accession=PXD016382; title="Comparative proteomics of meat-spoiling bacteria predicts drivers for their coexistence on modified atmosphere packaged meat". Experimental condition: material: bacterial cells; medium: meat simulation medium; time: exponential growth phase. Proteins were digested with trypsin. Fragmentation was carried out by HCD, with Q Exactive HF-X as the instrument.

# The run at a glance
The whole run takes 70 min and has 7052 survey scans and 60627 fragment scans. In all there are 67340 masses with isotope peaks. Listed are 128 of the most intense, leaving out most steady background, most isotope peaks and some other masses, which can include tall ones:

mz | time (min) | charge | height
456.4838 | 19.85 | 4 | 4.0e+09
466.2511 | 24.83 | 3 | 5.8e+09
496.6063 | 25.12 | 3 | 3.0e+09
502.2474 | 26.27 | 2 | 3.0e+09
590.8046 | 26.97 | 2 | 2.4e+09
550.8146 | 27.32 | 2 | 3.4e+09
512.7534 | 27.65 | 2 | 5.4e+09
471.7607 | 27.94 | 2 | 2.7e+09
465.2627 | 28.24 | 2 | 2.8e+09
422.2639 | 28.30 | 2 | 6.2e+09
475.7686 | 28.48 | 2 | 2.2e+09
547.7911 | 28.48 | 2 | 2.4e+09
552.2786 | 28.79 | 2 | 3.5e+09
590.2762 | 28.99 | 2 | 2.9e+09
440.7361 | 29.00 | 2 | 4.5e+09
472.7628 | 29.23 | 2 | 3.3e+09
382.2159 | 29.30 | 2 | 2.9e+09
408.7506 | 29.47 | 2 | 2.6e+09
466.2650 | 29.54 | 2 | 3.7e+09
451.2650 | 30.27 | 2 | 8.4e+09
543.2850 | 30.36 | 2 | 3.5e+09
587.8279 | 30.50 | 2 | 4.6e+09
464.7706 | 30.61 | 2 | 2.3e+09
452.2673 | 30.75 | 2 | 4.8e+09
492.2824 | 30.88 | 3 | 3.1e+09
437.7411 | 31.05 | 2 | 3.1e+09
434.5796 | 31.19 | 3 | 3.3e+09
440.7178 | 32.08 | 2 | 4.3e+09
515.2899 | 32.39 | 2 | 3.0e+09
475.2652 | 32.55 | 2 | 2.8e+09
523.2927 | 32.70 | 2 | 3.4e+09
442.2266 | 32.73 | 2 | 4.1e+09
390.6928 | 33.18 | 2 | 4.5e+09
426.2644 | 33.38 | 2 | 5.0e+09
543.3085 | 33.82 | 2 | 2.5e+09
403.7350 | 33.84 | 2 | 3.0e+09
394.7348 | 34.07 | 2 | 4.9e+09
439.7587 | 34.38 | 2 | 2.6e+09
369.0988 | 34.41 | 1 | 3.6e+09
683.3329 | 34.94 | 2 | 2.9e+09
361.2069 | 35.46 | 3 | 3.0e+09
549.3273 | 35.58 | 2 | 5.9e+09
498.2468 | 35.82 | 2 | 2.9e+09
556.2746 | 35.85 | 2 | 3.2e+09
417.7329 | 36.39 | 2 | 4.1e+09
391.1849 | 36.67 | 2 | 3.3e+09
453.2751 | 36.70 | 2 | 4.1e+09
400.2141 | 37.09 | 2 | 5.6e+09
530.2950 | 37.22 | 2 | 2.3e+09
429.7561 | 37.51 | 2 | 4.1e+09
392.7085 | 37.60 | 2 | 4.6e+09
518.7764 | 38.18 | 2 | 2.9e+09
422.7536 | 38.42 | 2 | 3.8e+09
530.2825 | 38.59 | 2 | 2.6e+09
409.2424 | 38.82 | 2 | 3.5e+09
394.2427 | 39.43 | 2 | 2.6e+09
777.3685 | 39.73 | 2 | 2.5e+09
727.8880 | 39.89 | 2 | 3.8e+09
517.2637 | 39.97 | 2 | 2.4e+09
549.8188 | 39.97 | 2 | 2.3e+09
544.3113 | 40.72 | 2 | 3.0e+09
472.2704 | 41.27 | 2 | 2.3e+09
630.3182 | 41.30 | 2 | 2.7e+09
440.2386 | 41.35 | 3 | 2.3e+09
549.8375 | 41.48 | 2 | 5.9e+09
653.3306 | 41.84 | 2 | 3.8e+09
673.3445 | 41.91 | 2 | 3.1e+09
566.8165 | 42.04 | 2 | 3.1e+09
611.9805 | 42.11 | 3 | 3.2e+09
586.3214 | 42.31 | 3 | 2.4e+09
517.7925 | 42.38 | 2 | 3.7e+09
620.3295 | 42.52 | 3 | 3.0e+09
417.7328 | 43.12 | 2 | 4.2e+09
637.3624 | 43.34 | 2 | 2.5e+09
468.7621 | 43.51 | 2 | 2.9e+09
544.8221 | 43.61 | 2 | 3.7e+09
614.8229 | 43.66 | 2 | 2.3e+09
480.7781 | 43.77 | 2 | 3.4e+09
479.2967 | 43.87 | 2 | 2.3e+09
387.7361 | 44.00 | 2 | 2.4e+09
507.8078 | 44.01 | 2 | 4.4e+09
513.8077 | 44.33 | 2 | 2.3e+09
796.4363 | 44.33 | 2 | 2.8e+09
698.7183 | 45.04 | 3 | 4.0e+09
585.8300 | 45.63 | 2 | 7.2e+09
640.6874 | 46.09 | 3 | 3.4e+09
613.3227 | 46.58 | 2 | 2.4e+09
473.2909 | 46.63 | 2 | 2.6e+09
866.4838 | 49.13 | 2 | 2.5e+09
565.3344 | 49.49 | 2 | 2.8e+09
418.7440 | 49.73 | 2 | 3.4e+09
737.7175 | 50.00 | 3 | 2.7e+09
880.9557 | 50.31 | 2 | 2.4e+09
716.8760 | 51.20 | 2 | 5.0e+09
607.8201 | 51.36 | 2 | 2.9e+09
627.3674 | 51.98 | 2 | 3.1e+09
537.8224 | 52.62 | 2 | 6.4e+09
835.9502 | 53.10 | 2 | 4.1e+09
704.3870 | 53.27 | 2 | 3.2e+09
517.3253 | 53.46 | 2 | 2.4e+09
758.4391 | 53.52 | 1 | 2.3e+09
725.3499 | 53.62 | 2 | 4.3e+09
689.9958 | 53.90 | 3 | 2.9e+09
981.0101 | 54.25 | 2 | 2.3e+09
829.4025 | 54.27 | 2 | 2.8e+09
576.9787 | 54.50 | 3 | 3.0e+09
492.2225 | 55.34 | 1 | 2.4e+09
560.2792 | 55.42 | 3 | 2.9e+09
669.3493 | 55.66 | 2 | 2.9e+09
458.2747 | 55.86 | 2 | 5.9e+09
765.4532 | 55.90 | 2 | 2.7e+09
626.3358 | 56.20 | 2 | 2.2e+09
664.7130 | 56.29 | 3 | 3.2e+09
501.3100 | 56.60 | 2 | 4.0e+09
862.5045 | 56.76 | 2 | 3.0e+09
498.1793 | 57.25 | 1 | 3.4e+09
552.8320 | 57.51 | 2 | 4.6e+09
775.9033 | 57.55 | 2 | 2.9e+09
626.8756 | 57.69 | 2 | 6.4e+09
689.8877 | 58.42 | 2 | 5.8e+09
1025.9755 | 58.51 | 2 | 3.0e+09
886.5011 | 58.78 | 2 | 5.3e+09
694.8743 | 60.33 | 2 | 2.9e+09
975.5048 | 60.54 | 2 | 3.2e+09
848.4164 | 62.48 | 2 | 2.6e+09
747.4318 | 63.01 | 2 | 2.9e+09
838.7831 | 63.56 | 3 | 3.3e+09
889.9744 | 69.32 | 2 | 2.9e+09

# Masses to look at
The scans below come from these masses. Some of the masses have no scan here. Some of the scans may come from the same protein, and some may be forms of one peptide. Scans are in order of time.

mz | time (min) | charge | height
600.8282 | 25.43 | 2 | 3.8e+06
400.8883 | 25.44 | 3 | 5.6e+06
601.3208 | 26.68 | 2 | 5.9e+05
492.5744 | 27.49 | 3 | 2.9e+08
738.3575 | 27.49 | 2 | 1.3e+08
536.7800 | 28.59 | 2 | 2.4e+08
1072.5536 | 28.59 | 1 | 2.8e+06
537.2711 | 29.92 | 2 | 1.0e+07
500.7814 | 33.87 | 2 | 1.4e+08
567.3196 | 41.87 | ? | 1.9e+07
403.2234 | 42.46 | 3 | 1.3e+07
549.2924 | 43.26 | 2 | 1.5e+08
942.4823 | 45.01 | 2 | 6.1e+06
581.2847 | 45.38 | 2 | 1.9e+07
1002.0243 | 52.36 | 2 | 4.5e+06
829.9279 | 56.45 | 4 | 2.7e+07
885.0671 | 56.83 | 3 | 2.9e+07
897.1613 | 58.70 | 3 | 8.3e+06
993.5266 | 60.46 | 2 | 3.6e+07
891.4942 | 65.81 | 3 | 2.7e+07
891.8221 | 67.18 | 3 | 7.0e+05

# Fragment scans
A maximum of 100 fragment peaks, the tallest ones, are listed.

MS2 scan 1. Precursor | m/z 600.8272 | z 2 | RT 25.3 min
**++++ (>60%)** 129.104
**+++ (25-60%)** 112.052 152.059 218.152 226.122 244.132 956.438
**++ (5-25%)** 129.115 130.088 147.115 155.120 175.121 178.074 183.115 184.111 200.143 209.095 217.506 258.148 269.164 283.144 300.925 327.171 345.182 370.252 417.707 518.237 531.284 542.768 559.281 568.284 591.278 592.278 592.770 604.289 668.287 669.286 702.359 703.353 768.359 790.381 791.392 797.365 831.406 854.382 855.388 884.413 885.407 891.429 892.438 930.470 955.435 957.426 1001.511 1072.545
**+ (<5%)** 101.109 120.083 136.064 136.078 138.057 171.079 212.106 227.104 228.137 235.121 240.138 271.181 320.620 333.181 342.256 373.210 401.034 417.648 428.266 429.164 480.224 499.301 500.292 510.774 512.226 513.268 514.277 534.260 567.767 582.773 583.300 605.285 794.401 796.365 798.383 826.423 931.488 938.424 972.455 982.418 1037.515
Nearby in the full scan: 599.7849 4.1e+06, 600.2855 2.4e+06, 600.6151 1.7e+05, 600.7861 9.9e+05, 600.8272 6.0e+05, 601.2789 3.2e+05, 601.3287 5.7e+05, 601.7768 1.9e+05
Peak identities: 175.121: y1 +R | 518.237: y4 +NND | 702.359: y6 +AI | 831.406: y7 +E | 930.470: y8 +V | 1001.511: y9 +A | 1072.545: y10 +A | 200.143: b2 +KA | 271.181: b3 +A | 370.252: b4 +V | 499.301: b5 +E | 183.115: b2-NH3 | 101.109: a1 | 342.256: a4 | 129.115: R immonium
Best candidate: KAAVEAINNDR [90%]
Source protein: Aminotransferase (KII88_00870, A0AB35FWW1)
Likely also present: DKTSVGMM(ox)DAK, charge 2, m/z 599.78; its peaks: 147.115: y1 | 218.152: y2 | 244.132: b2 | 333.181: y3 | 345.182: b3 | 531.284: b5 | 854.382: y8 | 955.435: y9

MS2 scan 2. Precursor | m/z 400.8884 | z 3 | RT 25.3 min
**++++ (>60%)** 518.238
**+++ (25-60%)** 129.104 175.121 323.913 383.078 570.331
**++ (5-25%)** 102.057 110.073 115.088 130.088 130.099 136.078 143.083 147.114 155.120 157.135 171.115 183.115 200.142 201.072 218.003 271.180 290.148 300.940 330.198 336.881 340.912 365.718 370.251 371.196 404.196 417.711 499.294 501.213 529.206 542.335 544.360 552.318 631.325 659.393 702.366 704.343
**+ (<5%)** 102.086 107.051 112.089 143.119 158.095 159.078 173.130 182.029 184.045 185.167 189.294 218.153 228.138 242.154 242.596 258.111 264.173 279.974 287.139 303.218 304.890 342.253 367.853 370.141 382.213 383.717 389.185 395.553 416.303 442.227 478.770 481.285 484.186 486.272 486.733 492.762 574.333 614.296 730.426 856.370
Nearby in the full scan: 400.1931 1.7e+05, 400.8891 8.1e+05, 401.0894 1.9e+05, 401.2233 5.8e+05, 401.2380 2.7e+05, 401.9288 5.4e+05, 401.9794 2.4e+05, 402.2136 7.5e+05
The same neutral mass as scan 1, in a different charge state and at about the same time. Recurring here: that scan's b2, b3, b4, b5, y1, y4 and y6.
Peak identities: 175.121: y1 +R | 290.148: y2 +D | 404.196: y3 +N | 518.238: y4 +N | 631.325: y5 +I | 702.366: y6 +A | 200.142: b2 +KA | 271.180: b3 +A | 370.251: b4 +V | 499.294: b5 +E | 570.331: b6 +A | 158.095: y1-NH3 | 501.213: y4-NH3 | 614.296: y5-NH3 | 183.115: b2-NH3 | 481.285: b5-H2O | 552.318: b6-H2O | 342.253: a4 | 542.335: a6 | 115.088: internal AA-CO | 143.083: internal AA | 143.119: internal AV-CO | 171.115: internal AV | 228.138: internal IN | 242.154: internal AAV | 371.196: internal AAVE | 102.057: E immonium | 112.089: R-NH3 immonium
Best candidate: KAAVEAINNDR [99%]
Source protein: Aminotransferase (KII88_00870, A0AB35FWW1)

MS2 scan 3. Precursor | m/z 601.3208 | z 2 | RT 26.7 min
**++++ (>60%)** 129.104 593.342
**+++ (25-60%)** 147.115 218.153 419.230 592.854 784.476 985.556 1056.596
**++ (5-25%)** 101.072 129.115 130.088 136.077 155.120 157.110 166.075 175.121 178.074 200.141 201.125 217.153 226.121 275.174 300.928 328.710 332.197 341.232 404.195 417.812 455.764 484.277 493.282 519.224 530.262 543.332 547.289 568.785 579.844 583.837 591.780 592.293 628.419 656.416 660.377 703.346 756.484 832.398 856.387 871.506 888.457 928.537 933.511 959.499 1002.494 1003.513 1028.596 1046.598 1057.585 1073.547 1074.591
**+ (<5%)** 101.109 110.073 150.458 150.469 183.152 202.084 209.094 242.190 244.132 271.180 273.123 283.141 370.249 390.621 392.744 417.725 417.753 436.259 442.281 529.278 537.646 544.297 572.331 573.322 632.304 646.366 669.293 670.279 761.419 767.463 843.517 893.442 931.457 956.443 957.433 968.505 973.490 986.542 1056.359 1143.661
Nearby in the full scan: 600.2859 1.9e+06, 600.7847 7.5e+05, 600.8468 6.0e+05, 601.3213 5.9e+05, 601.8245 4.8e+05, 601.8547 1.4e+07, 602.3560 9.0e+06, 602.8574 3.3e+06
Against scan 2, this peptide measures about 0.98 Da heavier. Shared peaks include scan 2's b2, b3, b4, y1 and y3. Moved by the same mass: scan 2's y4 to 519.224, y5 to 632.304, y6 to 703.346.
Peak identities: 175.121: y1 +R | 404.195: y3 +ND | 519.224: y4 +N(deam) | 632.304: y5 +I | 703.346: y6 +A | 832.398: y7 +E | 931.457: y8 +V | 1002.494: y9 +A | 1073.547: y10 +A | 200.141: b2 +KA | 271.180: b3 +A | 370.249: b4 +V | 157.110: y1-H2O | 273.123: y2-NH3 | 101.109: a1 | 129.115: R immonium
Best candidate: KAAVEAIN(deam)NDR [90%]
Source protein: Aminotransferase (KII88_00870, A0AB35FWW1)

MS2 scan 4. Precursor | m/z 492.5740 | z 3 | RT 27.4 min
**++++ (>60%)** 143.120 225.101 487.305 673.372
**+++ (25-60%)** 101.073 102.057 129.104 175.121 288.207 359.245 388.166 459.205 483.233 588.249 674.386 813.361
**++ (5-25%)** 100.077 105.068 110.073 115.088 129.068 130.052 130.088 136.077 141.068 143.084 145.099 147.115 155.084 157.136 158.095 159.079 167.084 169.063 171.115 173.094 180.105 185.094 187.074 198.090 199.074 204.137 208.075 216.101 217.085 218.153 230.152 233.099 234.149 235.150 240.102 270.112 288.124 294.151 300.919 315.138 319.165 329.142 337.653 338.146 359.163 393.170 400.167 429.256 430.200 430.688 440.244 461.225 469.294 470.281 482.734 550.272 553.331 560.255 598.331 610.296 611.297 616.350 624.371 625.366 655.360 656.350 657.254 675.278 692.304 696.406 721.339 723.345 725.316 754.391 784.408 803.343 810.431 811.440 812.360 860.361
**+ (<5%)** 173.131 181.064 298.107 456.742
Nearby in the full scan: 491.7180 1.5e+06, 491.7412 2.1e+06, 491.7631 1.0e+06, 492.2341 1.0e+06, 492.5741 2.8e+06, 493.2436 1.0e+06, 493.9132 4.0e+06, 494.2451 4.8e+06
Peak identities: 175.121: y1 +R | 288.207: y2 +L | 359.245: y3 +A | 487.305: y4 +Q | 616.350: y5 +E | 673.372: y6 +G | 225.101: b2 +SH | 388.166: b3 +Y | 459.205: b4 +A | 588.249: b5 +E | 675.278: b6 +S | 338.146: b6++ | 803.343: b7 +Q | 860.361: b8 +G | 430.688: b8++ | 158.095: y1-NH3 | 469.294: y4-H2O | 470.281: y4-NH3 | 655.360: y6-H2O | 656.350: y6-NH3 | 784.408: y7-NH3 | 329.142: b6-H2O++ | 393.170: b7-H2O++ | 560.255: a5 | 159.079: internal GE-CO | 169.063: internal GE-H2O | 187.074: internal GE | 198.090: internal SQ-H2O | 199.074: internal ES-H2O | 216.101: internal SQ | 217.085: internal ES | 270.112: internal AES-H2O | 288.124: internal AES | 101.073: Q immonium | 102.057: E immonium | 110.073: H immonium | 136.077: Y immonium
Best candidate: SHYAESQGEQALR [99%]
Source protein: Aminotransferase (KII88_00870, A0AB35FWW1)

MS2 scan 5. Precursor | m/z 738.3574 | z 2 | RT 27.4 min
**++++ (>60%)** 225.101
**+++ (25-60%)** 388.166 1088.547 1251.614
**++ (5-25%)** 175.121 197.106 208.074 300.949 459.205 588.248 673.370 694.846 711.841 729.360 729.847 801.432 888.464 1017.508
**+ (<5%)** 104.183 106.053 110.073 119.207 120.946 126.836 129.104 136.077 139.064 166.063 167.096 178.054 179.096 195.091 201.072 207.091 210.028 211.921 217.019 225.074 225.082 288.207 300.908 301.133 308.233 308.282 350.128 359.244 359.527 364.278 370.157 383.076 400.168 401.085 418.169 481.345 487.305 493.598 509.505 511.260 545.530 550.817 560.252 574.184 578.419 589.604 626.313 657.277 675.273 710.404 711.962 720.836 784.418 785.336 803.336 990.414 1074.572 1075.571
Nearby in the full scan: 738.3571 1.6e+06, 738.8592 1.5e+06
The same neutral mass as scan 4, in a different charge state and at about the same time. The peaks in common include that scan's b4, b5, b7, y1, y2, y3, y4 and y6.
Peak identities: 175.121: y1 +R | 288.207: y2 +L | 359.244: y3 +A | 487.305: y4 +Q | 673.370: y6 +GE | 801.432: y7 +Q | 888.464: y8 +S | 1017.508: y9 +E | 1088.547: y10 +A | 1251.614: y11 +Y | 626.313: y11++ | 694.846: y12++ +H | 225.101: b2 +SH | 388.166: b3 +Y | 459.205: b4 +A | 588.248: b5 +E | 803.336: b7 +SQ | 207.091: b2-H2O | 370.157: b3-H2O | 657.277: b6-H2O | 785.336: b7-H2O | 197.106: a2 | 560.252: a5 | 729.847: prec-NH3++ | 301.133: internal HY | 110.073: H immonium | 136.077: Y immonium
Best candidate: SHYAESQGEQALR [99%]
Source protein: Aminotransferase (KII88_00870, A0AB35FWW1)

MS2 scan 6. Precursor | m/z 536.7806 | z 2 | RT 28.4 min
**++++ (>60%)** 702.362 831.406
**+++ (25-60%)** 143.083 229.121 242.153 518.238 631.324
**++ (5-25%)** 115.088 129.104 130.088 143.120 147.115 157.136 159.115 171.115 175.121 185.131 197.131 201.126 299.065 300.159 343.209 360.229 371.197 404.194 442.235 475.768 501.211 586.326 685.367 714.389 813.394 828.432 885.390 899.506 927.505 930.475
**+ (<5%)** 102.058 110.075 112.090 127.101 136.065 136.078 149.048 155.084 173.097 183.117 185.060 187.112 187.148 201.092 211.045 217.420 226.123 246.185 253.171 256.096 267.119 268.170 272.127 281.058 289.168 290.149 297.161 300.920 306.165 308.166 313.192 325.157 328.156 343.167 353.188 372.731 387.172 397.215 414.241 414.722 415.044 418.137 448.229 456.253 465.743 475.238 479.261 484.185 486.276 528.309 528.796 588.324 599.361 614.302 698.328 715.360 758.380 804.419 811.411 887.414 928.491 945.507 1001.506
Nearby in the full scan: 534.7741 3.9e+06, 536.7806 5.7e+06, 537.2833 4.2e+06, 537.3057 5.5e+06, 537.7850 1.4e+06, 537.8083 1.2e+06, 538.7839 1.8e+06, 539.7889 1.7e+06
Against scan 1, this peptide measures about 128.09 Da lighter. Shared peaks include scan 1's y1, y4, y6, y7, y8 and y9. Moved by the same mass: that scan's b3 to 143.083 (b2 here), b4 to 242.153 (b3 here).
Peak identities: 175.121: y1 +R | 290.149: y2 +D | 404.194: y3 +N | 518.238: y4 +N | 631.324: y5 +I | 702.362: y6 +A | 831.406: y7 +E | 930.475: y8 +V | 465.743: y8++ | 1001.506: y9 +A | 143.083: b2 +AA | 242.153: b3 +V | 371.197: b4 +E | 442.235: b5 +A | 387.172: y3-NH3 | 501.211: y4-NH3 | 614.302: y5-NH3 | 343.167: y6-NH3++ | 813.394: y7-H2O | 353.188: b4-H2O | 115.088: a2 | 414.241: a5 | 143.120: internal AV-CO | 157.136: internal AI-CO | 171.115: internal AV | 185.131: internal AI | 201.126: internal VE-CO | 229.121: internal VE | 300.159: internal AVE
Best candidate: AAVEAINNDR [99%]
Source protein: Aminotransferase (KII88_00870, A0AB35FWW1)
Likely also present: LRSEIDNVK, charge 2, m/z 537.31; its peaks: 147.115: y1 | 246.185: y2 | 360.229: y3 | 486.276: b4 | 599.361: b5 | 714.389: b6 | 804.419: y7 | 828.432: b7 | 927.505: b8

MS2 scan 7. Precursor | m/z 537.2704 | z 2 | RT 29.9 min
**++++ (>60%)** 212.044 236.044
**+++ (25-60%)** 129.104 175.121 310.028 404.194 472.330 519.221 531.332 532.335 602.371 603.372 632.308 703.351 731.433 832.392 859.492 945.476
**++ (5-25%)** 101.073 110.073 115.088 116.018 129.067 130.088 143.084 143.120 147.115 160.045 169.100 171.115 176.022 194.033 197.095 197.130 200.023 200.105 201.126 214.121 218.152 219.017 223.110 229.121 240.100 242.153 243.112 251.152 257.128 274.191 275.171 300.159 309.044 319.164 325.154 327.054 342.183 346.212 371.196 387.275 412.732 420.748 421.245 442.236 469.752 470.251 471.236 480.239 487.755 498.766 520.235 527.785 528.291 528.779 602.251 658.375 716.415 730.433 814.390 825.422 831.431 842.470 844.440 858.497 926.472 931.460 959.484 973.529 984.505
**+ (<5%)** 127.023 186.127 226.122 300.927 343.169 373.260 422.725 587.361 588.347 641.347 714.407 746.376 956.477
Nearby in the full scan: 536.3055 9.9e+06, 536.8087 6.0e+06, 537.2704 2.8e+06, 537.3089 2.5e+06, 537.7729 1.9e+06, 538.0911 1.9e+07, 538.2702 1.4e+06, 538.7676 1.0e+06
Against scan 6, the neutral mass is about 0.98 Da heavier. Recurring here: scan 6's b2, b3, b4, b5, y1 and y3. Moved by the same mass: that scan's y4 to 519.221, y5 to 632.308, y6 to 703.351, y7 to 832.392, y8 to 931.460.
Peak identities: 175.121: y1 +R | 404.194: y3 +ND | 519.221: y4 +N(deam) | 632.308: y5 +I | 703.351: y6 +A | 832.392: y7 +E | 931.460: y8 +V | 143.084: b2 +AA | 242.153: b3 +V | 371.196: b4 +E | 442.236: b5 +A | 343.169: y6-H2O++ | 115.088: a2
Best candidate: AAVEAIN(deam)NDR [98%]
Source protein: Aminotransferase (KII88_00870, A0AB35FWW1)

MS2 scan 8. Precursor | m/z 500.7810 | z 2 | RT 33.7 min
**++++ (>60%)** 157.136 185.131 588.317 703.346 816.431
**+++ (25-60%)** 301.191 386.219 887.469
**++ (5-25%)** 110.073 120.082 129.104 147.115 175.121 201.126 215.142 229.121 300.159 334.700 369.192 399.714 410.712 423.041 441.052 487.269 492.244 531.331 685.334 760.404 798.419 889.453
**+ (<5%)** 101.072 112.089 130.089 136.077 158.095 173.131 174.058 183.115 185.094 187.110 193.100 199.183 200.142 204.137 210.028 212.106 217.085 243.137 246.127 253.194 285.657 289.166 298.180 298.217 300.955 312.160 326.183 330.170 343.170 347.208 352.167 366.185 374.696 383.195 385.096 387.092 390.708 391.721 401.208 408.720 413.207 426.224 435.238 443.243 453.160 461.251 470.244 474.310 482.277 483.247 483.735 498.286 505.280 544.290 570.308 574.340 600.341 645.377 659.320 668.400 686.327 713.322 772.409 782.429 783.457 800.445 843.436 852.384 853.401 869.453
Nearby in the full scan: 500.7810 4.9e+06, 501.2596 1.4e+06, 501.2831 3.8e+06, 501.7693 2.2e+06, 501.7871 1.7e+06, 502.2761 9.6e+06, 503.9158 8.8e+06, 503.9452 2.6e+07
Peak identities: 175.121: y1 +R | 289.166: y2 +N | 386.219: y3 +P | 487.269: y4 +T | 588.317: y5 +T | 703.346: y6 +D | 816.431: y7 +I | 408.720: y7++ | 887.469: y8 +A | 185.131: b2 +IA | 298.217: b3 +I | 158.095: y1-NH3 | 369.192: y3-NH3 | 470.244: y4-NH3 | 570.308: y5-H2O | 285.657: y5-H2O++ | 685.334: y6-H2O | 343.170: y6-H2O++ | 798.419: y7-H2O | 399.714: y7-H2O++ | 869.453: y8-H2O | 435.238: y8-H2O++ | 157.136: a2 | 201.126: internal ID-CO | 212.106: internal PN | 217.085: internal DT | 229.121: internal ID | 300.159: internal AID | 312.160: internal IDT-H2O | 330.170: internal IDT | 401.208: internal AIDT | 112.089: R-NH3 immonium
Best candidate: IAIDTTPNR [99%]
Source protein: Aminotransferase (KII88_00870, A0AB35FWW1)
Likely also present: IEDALNATR, charge 2, m/z 501.77; its peaks: 243.137: b2 | 347.208: y3 | 461.251: y4 | 574.340: y5 | 645.377: y6 | 760.404: y7 | 889.453: y8

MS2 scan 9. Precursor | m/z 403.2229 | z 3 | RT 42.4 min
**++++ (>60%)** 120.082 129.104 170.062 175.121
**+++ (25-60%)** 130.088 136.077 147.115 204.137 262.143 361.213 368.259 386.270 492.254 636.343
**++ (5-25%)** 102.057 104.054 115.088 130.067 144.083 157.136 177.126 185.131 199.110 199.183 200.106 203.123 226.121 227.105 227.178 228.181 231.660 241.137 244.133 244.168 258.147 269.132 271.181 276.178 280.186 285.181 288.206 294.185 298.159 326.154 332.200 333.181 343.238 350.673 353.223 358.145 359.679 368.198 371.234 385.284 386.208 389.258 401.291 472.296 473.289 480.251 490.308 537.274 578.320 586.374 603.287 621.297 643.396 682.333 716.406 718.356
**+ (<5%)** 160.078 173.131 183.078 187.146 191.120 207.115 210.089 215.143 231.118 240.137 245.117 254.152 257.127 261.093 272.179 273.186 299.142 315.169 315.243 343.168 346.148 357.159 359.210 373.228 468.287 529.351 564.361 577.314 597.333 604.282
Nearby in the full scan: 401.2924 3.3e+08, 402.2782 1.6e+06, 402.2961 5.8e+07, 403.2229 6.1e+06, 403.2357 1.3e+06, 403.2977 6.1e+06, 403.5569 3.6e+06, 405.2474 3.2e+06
Peak identities: 147.115: y1 +K | 262.143: y2 +D | 361.213: y3 +V | 492.254: y4 +M | 621.297: y5 +E | 718.356: y6 +P | 359.679: y6++ | 389.258: b3 +FKL | 490.308: b4 +T | 294.185: b5++ +P | 716.406: b6 +E | 129.104: y1-H2O | 130.088: y1-NH3 | 244.133: y2-H2O | 245.117: y2-NH3 | 603.287: y5-H2O | 350.673: y6-H2O++ | 472.296: b4-H2O | 285.181: b5-H2O++ | 343.238: internal KLT | 346.148: internal MVD | 358.145: internal PEM | 102.057: E immonium | 104.054: M immonium | 120.082: F immonium
Best candidate: FKLTPEMVDK [99%]
Source protein: Aminotransferase (KII88_00870, A0AB35FWW1)

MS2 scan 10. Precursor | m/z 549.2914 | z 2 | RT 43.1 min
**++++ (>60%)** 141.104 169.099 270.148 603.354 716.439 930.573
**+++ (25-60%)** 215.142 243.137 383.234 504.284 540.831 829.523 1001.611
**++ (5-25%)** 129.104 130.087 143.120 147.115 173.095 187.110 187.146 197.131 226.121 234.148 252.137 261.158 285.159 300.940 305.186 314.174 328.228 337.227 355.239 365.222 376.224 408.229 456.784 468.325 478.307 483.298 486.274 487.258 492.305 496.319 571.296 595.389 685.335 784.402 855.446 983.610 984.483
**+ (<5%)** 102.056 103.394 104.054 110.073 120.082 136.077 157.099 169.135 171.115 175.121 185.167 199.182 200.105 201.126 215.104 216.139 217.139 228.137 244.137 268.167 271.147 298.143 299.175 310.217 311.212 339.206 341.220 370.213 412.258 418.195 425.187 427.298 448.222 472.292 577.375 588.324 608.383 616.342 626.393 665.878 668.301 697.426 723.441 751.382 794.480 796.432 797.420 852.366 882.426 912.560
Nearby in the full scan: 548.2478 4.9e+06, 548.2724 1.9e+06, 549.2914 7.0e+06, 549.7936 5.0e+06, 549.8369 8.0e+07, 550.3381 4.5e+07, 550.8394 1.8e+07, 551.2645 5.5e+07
Peak identities: 147.115: y1 +K | 261.158: y2 +N | 408.229: y3 +F | 571.296: y4 +Y | 685.335: y5 +N | 784.402: y6 +V | 855.446: y7 +A | 984.483: y8 +E | 243.137: b2 +LE | 314.174: b3 +A | 129.104: y1-H2O | 130.087: y1-NH3 | 215.142: a2 | 102.056: E immonium | 120.082: F immonium | 136.077: Y immonium
Best candidate: LEAVNYFNK [90%]
Source protein: Aminotransferase (KII88_00870, A0AB35FWW1)

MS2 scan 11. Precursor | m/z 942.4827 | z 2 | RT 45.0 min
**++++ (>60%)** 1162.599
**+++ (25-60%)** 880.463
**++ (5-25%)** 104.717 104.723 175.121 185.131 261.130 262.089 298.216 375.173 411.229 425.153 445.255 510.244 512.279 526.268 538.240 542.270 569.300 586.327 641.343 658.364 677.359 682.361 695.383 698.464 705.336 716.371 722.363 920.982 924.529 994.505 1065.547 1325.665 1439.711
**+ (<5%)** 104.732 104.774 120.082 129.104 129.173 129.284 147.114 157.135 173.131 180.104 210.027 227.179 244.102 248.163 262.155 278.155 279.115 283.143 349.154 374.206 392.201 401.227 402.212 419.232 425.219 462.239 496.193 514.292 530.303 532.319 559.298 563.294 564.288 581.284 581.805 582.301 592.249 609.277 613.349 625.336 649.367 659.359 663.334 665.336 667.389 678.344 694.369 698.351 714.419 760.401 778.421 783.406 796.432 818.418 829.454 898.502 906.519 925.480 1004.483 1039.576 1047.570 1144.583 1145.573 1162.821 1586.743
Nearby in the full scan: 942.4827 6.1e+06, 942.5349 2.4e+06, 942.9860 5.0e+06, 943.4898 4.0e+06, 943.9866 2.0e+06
Peak identities: 175.121: y1 +R | 262.155: y2 +S | 425.219: y3 +Y | 526.268: y4 +T | 625.336: y5 +V | 682.361: y6 +G | 783.406: y7 +T | 880.463: y8 +P | 994.505: y9 +N | 1065.547: y10 +A | 1162.599: y11 +P | 581.805: y11++ | 1325.665: y12 +Y | 663.334: y12++ | 1439.711: y13 +N | 1586.743: y14 +M(ox) | 185.131: b2 +AI | 298.216: b3 +L | 445.255: b4 +M(ox) | 559.298: b5 +N | 722.363: b6 +Y | 665.336: y6-NH3 | 1144.583: y11-H2O | 1145.573: y11-NH3 | 542.270: b5-NH3 | 658.364: b6-CH4SO | 705.336: b6-NH3 | 157.135: a2 | 694.369: a6 | 227.179: internal IL | 261.130: internal LM(ox) | 262.089: internal M(ox)N | 283.143: internal PAN | 375.173: internal LM(ox)N | 425.153: internal M(ox)NY | 538.240: internal LM(ox)NY | 582.301: y11++ 13C
Best candidate: AILM(ox)NYPANPTGVTYSR [99%]
Source protein: Aminotransferase (KII88_00870, A0AB35FWW1)

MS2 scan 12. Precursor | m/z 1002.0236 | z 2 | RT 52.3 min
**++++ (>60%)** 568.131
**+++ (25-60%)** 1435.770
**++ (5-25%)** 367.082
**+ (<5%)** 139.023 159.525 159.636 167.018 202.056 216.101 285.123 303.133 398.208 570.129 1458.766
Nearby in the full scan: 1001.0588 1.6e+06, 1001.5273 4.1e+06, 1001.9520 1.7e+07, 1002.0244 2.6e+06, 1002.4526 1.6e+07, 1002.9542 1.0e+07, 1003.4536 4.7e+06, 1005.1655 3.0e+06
Peak identities: 1458.766: y13 | 216.101: b2 +TN | 303.133: b3 +S | 285.123: b3-H2O | 398.208: b4-H2O
Best candidate: TNSIQPLNTIITEM(ox)APDK isolated at M+1 [55%]; alternatively something unlisted [45%]
Source protein: Aminotransferase (KII88_00870, A0AB35FWW1), if the peptide is right

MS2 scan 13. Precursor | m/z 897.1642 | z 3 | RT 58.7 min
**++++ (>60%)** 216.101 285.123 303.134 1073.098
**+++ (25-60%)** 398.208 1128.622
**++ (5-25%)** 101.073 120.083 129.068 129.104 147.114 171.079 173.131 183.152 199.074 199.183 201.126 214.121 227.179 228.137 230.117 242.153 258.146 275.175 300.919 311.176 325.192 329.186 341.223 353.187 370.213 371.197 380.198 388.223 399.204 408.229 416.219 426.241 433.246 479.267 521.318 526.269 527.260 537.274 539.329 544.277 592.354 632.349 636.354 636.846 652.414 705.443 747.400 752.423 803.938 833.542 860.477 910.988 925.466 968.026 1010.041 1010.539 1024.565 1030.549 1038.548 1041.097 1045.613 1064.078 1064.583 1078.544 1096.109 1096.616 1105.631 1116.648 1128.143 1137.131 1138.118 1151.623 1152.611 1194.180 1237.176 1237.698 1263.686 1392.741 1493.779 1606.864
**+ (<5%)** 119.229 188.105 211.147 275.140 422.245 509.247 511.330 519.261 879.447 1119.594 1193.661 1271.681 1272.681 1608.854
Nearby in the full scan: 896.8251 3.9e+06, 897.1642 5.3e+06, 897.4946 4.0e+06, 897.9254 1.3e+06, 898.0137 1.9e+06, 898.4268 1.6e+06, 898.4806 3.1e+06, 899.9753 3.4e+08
Peak identities: 147.114: y1 +K | 275.175: y2 +Q | 422.245: y3 +F | 479.267: y4 +G | 592.354: y5 +L | 705.443: y6 +L | 833.542: y7 +K | 1045.613: y9 +PD | 1116.648: y10 +A | 1263.686: y11 +M(ox) | 632.349: y11++ | 1392.741: y12 +E | 1493.779: y13 +T | 747.400: y13++ | 1606.864: y14 +I | 803.938: y14++ | 860.477: y15++ +I | 968.026: y17++ +NT | 1024.565: y18++ +L | 1073.098: y19++ +P | 1137.131: y20++ +Q | 1193.661: y21++ +I | 1237.176: y22++ +S | 216.101: b2 +TN | 303.134: b3 +S | 416.219: b4 +I | 544.277: b5 +Q | 1271.681: b23++ | 129.104: y1-H2O | 258.146: y2-NH3 | 1041.097: y19-CH4SO++ | 1064.078: y19-H2O++ | 1128.622: y20-NH3++ | 199.074: b2-NH3 | 285.123: b3-H2O | 398.208: b4-H2O | 526.269: b5-H2O | 527.260: b5-NH3 | 1064.583: b10-H2O | 1096.616: b20-H2O++ | 188.105: a2 | 275.140: a3 | 388.223: a4 | 173.131: internal SI-CO | 183.152: internal PL-CO | 199.183: internal II-CO | 201.126: internal SI | 211.147: internal PL | 227.179: internal II | 228.137: internal LN | 242.153: internal IQ | 311.176: internal SIQ-H2O | 325.192: internal PLN | 329.186: internal SIQ | 426.241: internal SIQP | 539.329: internal PLNTI | 652.414: internal PLNTII | 101.073: Q immonium | 120.083: F immonium
Best candidate: TNSIQPLNTIITEM(ox)APDKLLGFQK isolated at M+1 [99%]
Source protein: Aminotransferase (KII88_00870, A0AB35FWW1)

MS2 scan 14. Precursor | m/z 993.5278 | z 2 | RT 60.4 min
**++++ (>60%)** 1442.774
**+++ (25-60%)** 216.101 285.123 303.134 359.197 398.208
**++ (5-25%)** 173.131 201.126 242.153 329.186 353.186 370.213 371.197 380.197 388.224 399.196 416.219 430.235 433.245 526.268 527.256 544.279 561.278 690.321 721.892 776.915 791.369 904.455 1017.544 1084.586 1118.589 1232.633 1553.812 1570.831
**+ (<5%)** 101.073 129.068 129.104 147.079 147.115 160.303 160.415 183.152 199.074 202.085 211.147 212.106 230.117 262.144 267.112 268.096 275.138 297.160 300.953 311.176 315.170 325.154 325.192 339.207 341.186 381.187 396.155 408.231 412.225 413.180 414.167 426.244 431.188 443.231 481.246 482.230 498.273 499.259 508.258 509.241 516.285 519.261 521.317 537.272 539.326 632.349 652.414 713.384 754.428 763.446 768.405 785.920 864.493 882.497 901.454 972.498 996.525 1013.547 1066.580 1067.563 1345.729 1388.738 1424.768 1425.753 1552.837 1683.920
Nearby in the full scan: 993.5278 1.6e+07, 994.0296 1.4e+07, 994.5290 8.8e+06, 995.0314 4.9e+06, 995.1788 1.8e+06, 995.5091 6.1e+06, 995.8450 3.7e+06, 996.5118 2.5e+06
Peak identities: 147.115: y1 +K | 262.144: y2 +D | 359.197: y3 +P | 430.235: y4 +A | 561.278: y5 +M | 690.321: y6 +E | 791.369: y7 +T | 904.455: y8 +I | 1017.544: y9 +I | 1118.589: y10 +T | 1232.633: y11 +N | 1345.729: y12 +L | 1442.774: y13 +P | 721.892: y13++ | 1570.831: y14 +Q | 785.920: y14++ | 1683.920: y15 +I | 216.101: b2 +TN | 303.134: b3 +S | 416.219: b4 +I | 544.279: b5 +Q | 129.104: y1-H2O | 341.186: y3-H2O | 412.225: y4-H2O | 1424.768: y13-H2O | 713.384: y13-NH3++ | 1552.837: y14-H2O | 1553.812: y14-NH3 | 776.915: y14-H2O++ | 199.074: b2-NH3 | 285.123: b3-H2O | 398.208: b4-H2O | 399.196: b4-NH3 | 526.268: b5-H2O | 527.256: b5-NH3 | 275.138: a3 | 388.224: a4 | 516.285: a5 | 173.131: internal SI-CO | 183.152: internal PL-CO | 201.126: internal SI | 202.085: internal NS | 211.147: internal PL | 242.153: internal IQ | 297.160: internal NSI-H2O | 311.176: internal SIQ-H2O | 315.170: internal NSI | 325.192: internal PLN | 329.186: internal SIQ | 339.207: internal IQP | 443.231: internal NSIQ | 539.326: internal PLNTI | 652.414: internal PLNTII | 101.073: Q immonium
Best candidate: TNSIQPLNTIITEMAPDK [99%]
Source protein: Aminotransferase (KII88_00870, A0AB35FWW1)

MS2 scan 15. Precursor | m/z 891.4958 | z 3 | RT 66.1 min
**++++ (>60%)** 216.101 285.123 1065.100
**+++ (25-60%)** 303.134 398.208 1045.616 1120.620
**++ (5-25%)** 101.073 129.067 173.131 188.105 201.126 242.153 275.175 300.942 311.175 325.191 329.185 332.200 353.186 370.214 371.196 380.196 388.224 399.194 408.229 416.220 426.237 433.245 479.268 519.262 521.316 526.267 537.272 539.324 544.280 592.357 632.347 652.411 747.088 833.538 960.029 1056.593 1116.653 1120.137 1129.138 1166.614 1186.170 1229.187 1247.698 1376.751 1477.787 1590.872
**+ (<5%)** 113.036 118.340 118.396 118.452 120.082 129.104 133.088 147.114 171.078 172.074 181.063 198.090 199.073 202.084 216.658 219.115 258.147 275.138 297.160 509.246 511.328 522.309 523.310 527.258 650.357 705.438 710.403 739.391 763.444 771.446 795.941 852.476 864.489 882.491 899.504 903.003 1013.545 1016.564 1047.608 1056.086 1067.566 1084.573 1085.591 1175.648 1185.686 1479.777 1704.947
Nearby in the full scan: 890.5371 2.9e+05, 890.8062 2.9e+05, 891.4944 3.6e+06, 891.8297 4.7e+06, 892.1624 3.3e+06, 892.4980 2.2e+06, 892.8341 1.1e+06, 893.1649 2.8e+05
Compared with scan 14, the neutral mass is about 686.42 Da heavier. The peaks in common include that scan's b2, b3, b4, b5 and y1. Shifted by that mass: scan 14's y3 to 1045.616 (y9 here), y4 to 1116.653 (y10 here), y5 to 1247.698 (y11 here), y6 to 1376.751 (y12 here), y7 to 1477.787 (y13 here).
Peak identities: 147.114: y1 +K | 275.175: y2 +Q | 479.268: y4 +GF | 592.357: y5 +L | 705.438: y6 +L | 833.538: y7 +K | 1045.616: y9 +PD | 523.310: y9++ | 1116.653: y10 +A | 1247.698: y11 +M | 1376.751: y12 +E | 1477.787: y13 +T | 739.391: y13++ | 1590.872: y14 +I | 795.941: y14++ | 852.476: y15++ +I | 903.003: y16++ +T | 960.029: y17++ +N | 1016.564: y18++ +L | 1065.100: y19++ +P | 1129.138: y20++ +Q | 1185.686: y21++ +I | 1229.187: y22++ +S | 216.101: b2 +TN | 303.134: b3 +S | 416.220: b4 +I | 544.280: b5 +Q | 129.104: y1-H2O | 258.147: y2-NH3 | 1056.086: y19-H2O++ | 1056.593: y19-NH3++ | 1120.137: y20-H2O++ | 1120.620: y20-NH3++ | 198.090: b2-H2O | 199.073: b2-NH3 | 285.123: b3-H2O | 398.208: b4-H2O | 399.194: b4-NH3 | 526.267: b5-H2O | 527.258: b5-NH3 | 188.105: a2 | 275.138: a3 | 388.224: a4 | 173.131: internal SI-CO | 201.126: internal SI | 202.084: internal NS | 242.153: internal IQ | 311.175: internal SIQ-H2O | 325.191: internal PLN | 329.185: internal SIQ | 426.237: internal SIQP | 539.324: internal PLNTI | 652.411: internal PLNTII | 101.073: Q immonium | 120.082: F immonium
Best candidate: TNSIQPLNTIITEMAPDKLLGFQK [99%]
Source protein: Aminotransferase (KII88_00870, A0AB35FWW1)

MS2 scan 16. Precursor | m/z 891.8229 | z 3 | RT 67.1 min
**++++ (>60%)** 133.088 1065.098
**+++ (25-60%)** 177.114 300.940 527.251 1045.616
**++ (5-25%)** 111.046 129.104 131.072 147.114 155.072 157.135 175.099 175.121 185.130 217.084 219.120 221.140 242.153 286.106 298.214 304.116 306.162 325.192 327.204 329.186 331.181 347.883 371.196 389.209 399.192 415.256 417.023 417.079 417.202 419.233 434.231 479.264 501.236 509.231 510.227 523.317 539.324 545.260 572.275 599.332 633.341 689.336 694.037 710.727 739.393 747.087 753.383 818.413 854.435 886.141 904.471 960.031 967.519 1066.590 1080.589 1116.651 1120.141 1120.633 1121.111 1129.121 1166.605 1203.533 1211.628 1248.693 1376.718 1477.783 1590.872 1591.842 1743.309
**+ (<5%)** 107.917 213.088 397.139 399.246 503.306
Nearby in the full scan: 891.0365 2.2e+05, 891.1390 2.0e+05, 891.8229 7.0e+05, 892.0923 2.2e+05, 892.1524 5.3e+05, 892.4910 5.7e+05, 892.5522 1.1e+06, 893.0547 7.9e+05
Against scan 15, the neutral mass is about 0.98 Da heavier. The peaks in common include scan 15's y9++, y10, y13, y13++, y14, y17++, y19++ and y20++. Shifted by that mass: that scan's b2 to 217.084, b3 to 304.116, b4 to 417.202, b5 to 545.260.
Peak identities: 147.114: y1 +K | 479.264: y4 +GFQ | 1045.616: y9 | 523.317: y9++ | 1116.651: y10 +A | 1477.783: y13 +TEM | 739.393: y13++ | 1590.872: y14 +I | 960.031: y17++ +NTI | 1065.098: y19++ +PL | 1129.121: y20++ +Q | 217.084: b2 +TN(deam) | 304.116: b3 +S | 417.202: b4 +I | 545.260: b5 +Q | 129.104: y1-H2O | 286.106: b3-H2O | 399.192: b4-H2O | 527.251: b5-H2O | 389.209: a4 | 886.141: prec-NH3+++ | 325.192: internal PLN | 329.186: internal SIQ | 539.324: internal PLNTI
Best candidate: TN(deam)SIQPLNTIITEMAPDKLLGFQK [98%]
Source protein: Aminotransferase (KII88_00870, A0AB35FWW1)

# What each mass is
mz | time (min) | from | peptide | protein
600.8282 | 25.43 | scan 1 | KAAVEAINNDR | Aminotransferase (A0AB35FWW1)
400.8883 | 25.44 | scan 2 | KAAVEAINNDR | Aminotransferase (A0AB35FWW1)
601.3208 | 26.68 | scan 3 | KAAVEAIN(deam)NDR | Aminotransferase (A0AB35FWW1)
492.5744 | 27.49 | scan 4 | SHYAESQGEQALR | Aminotransferase (A0AB35FWW1)
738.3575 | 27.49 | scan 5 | SHYAESQGEQALR | Aminotransferase (A0AB35FWW1)
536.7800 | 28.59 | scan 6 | AAVEAINNDR | Aminotransferase (A0AB35FWW1)
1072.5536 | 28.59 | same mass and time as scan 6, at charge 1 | AAVEAINNDR | Aminotransferase (A0AB35FWW1)
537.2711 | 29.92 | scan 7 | AAVEAIN(deam)NDR | Aminotransferase (A0AB35FWW1)
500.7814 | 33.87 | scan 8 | IAIDTTPNR | Aminotransferase (A0AB35FWW1)
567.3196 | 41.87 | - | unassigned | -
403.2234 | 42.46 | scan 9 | FKLTPEMVDK | Aminotransferase (A0AB35FWW1)
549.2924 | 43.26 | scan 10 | LEAVNYFNK | Aminotransferase (A0AB35FWW1)
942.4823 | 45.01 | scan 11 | AILM(ox)NYPANPTGVTYSR | Aminotransferase (A0AB35FWW1)
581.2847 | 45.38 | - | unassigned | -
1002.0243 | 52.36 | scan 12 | TNSIQPLNTIITEM(ox)APDK isolated at M+1 (uncertain) | Aminotransferase (A0AB35FWW1), if the peptide is right
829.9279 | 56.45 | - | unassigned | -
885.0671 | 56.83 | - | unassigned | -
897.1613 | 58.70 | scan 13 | TNSIQPLNTIITEM(ox)APDKLLGFQK isolated at M+1 | Aminotransferase (A0AB35FWW1)
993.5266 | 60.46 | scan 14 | TNSIQPLNTIITEMAPDK | Aminotransferase (A0AB35FWW1)
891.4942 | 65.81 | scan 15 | TNSIQPLNTIITEMAPDKLLGFQK | Aminotransferase (A0AB35FWW1)
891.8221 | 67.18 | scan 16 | TN(deam)SIQPLNTIITEMAPDKLLGFQK | Aminotransferase (A0AB35FWW1)

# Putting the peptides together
- Scans 1, 2, 3, 4, 5, 6, 7, 8, 9, 10, 11, 13, 14, 15 and 16: 9 peptides of Aminotransferase (KII88_00870, A0AB35FWW1). These scans cover residues 2-25, 51-83, 141-159 and 170-186 of its 392 residues. Scan 12 may belong here too.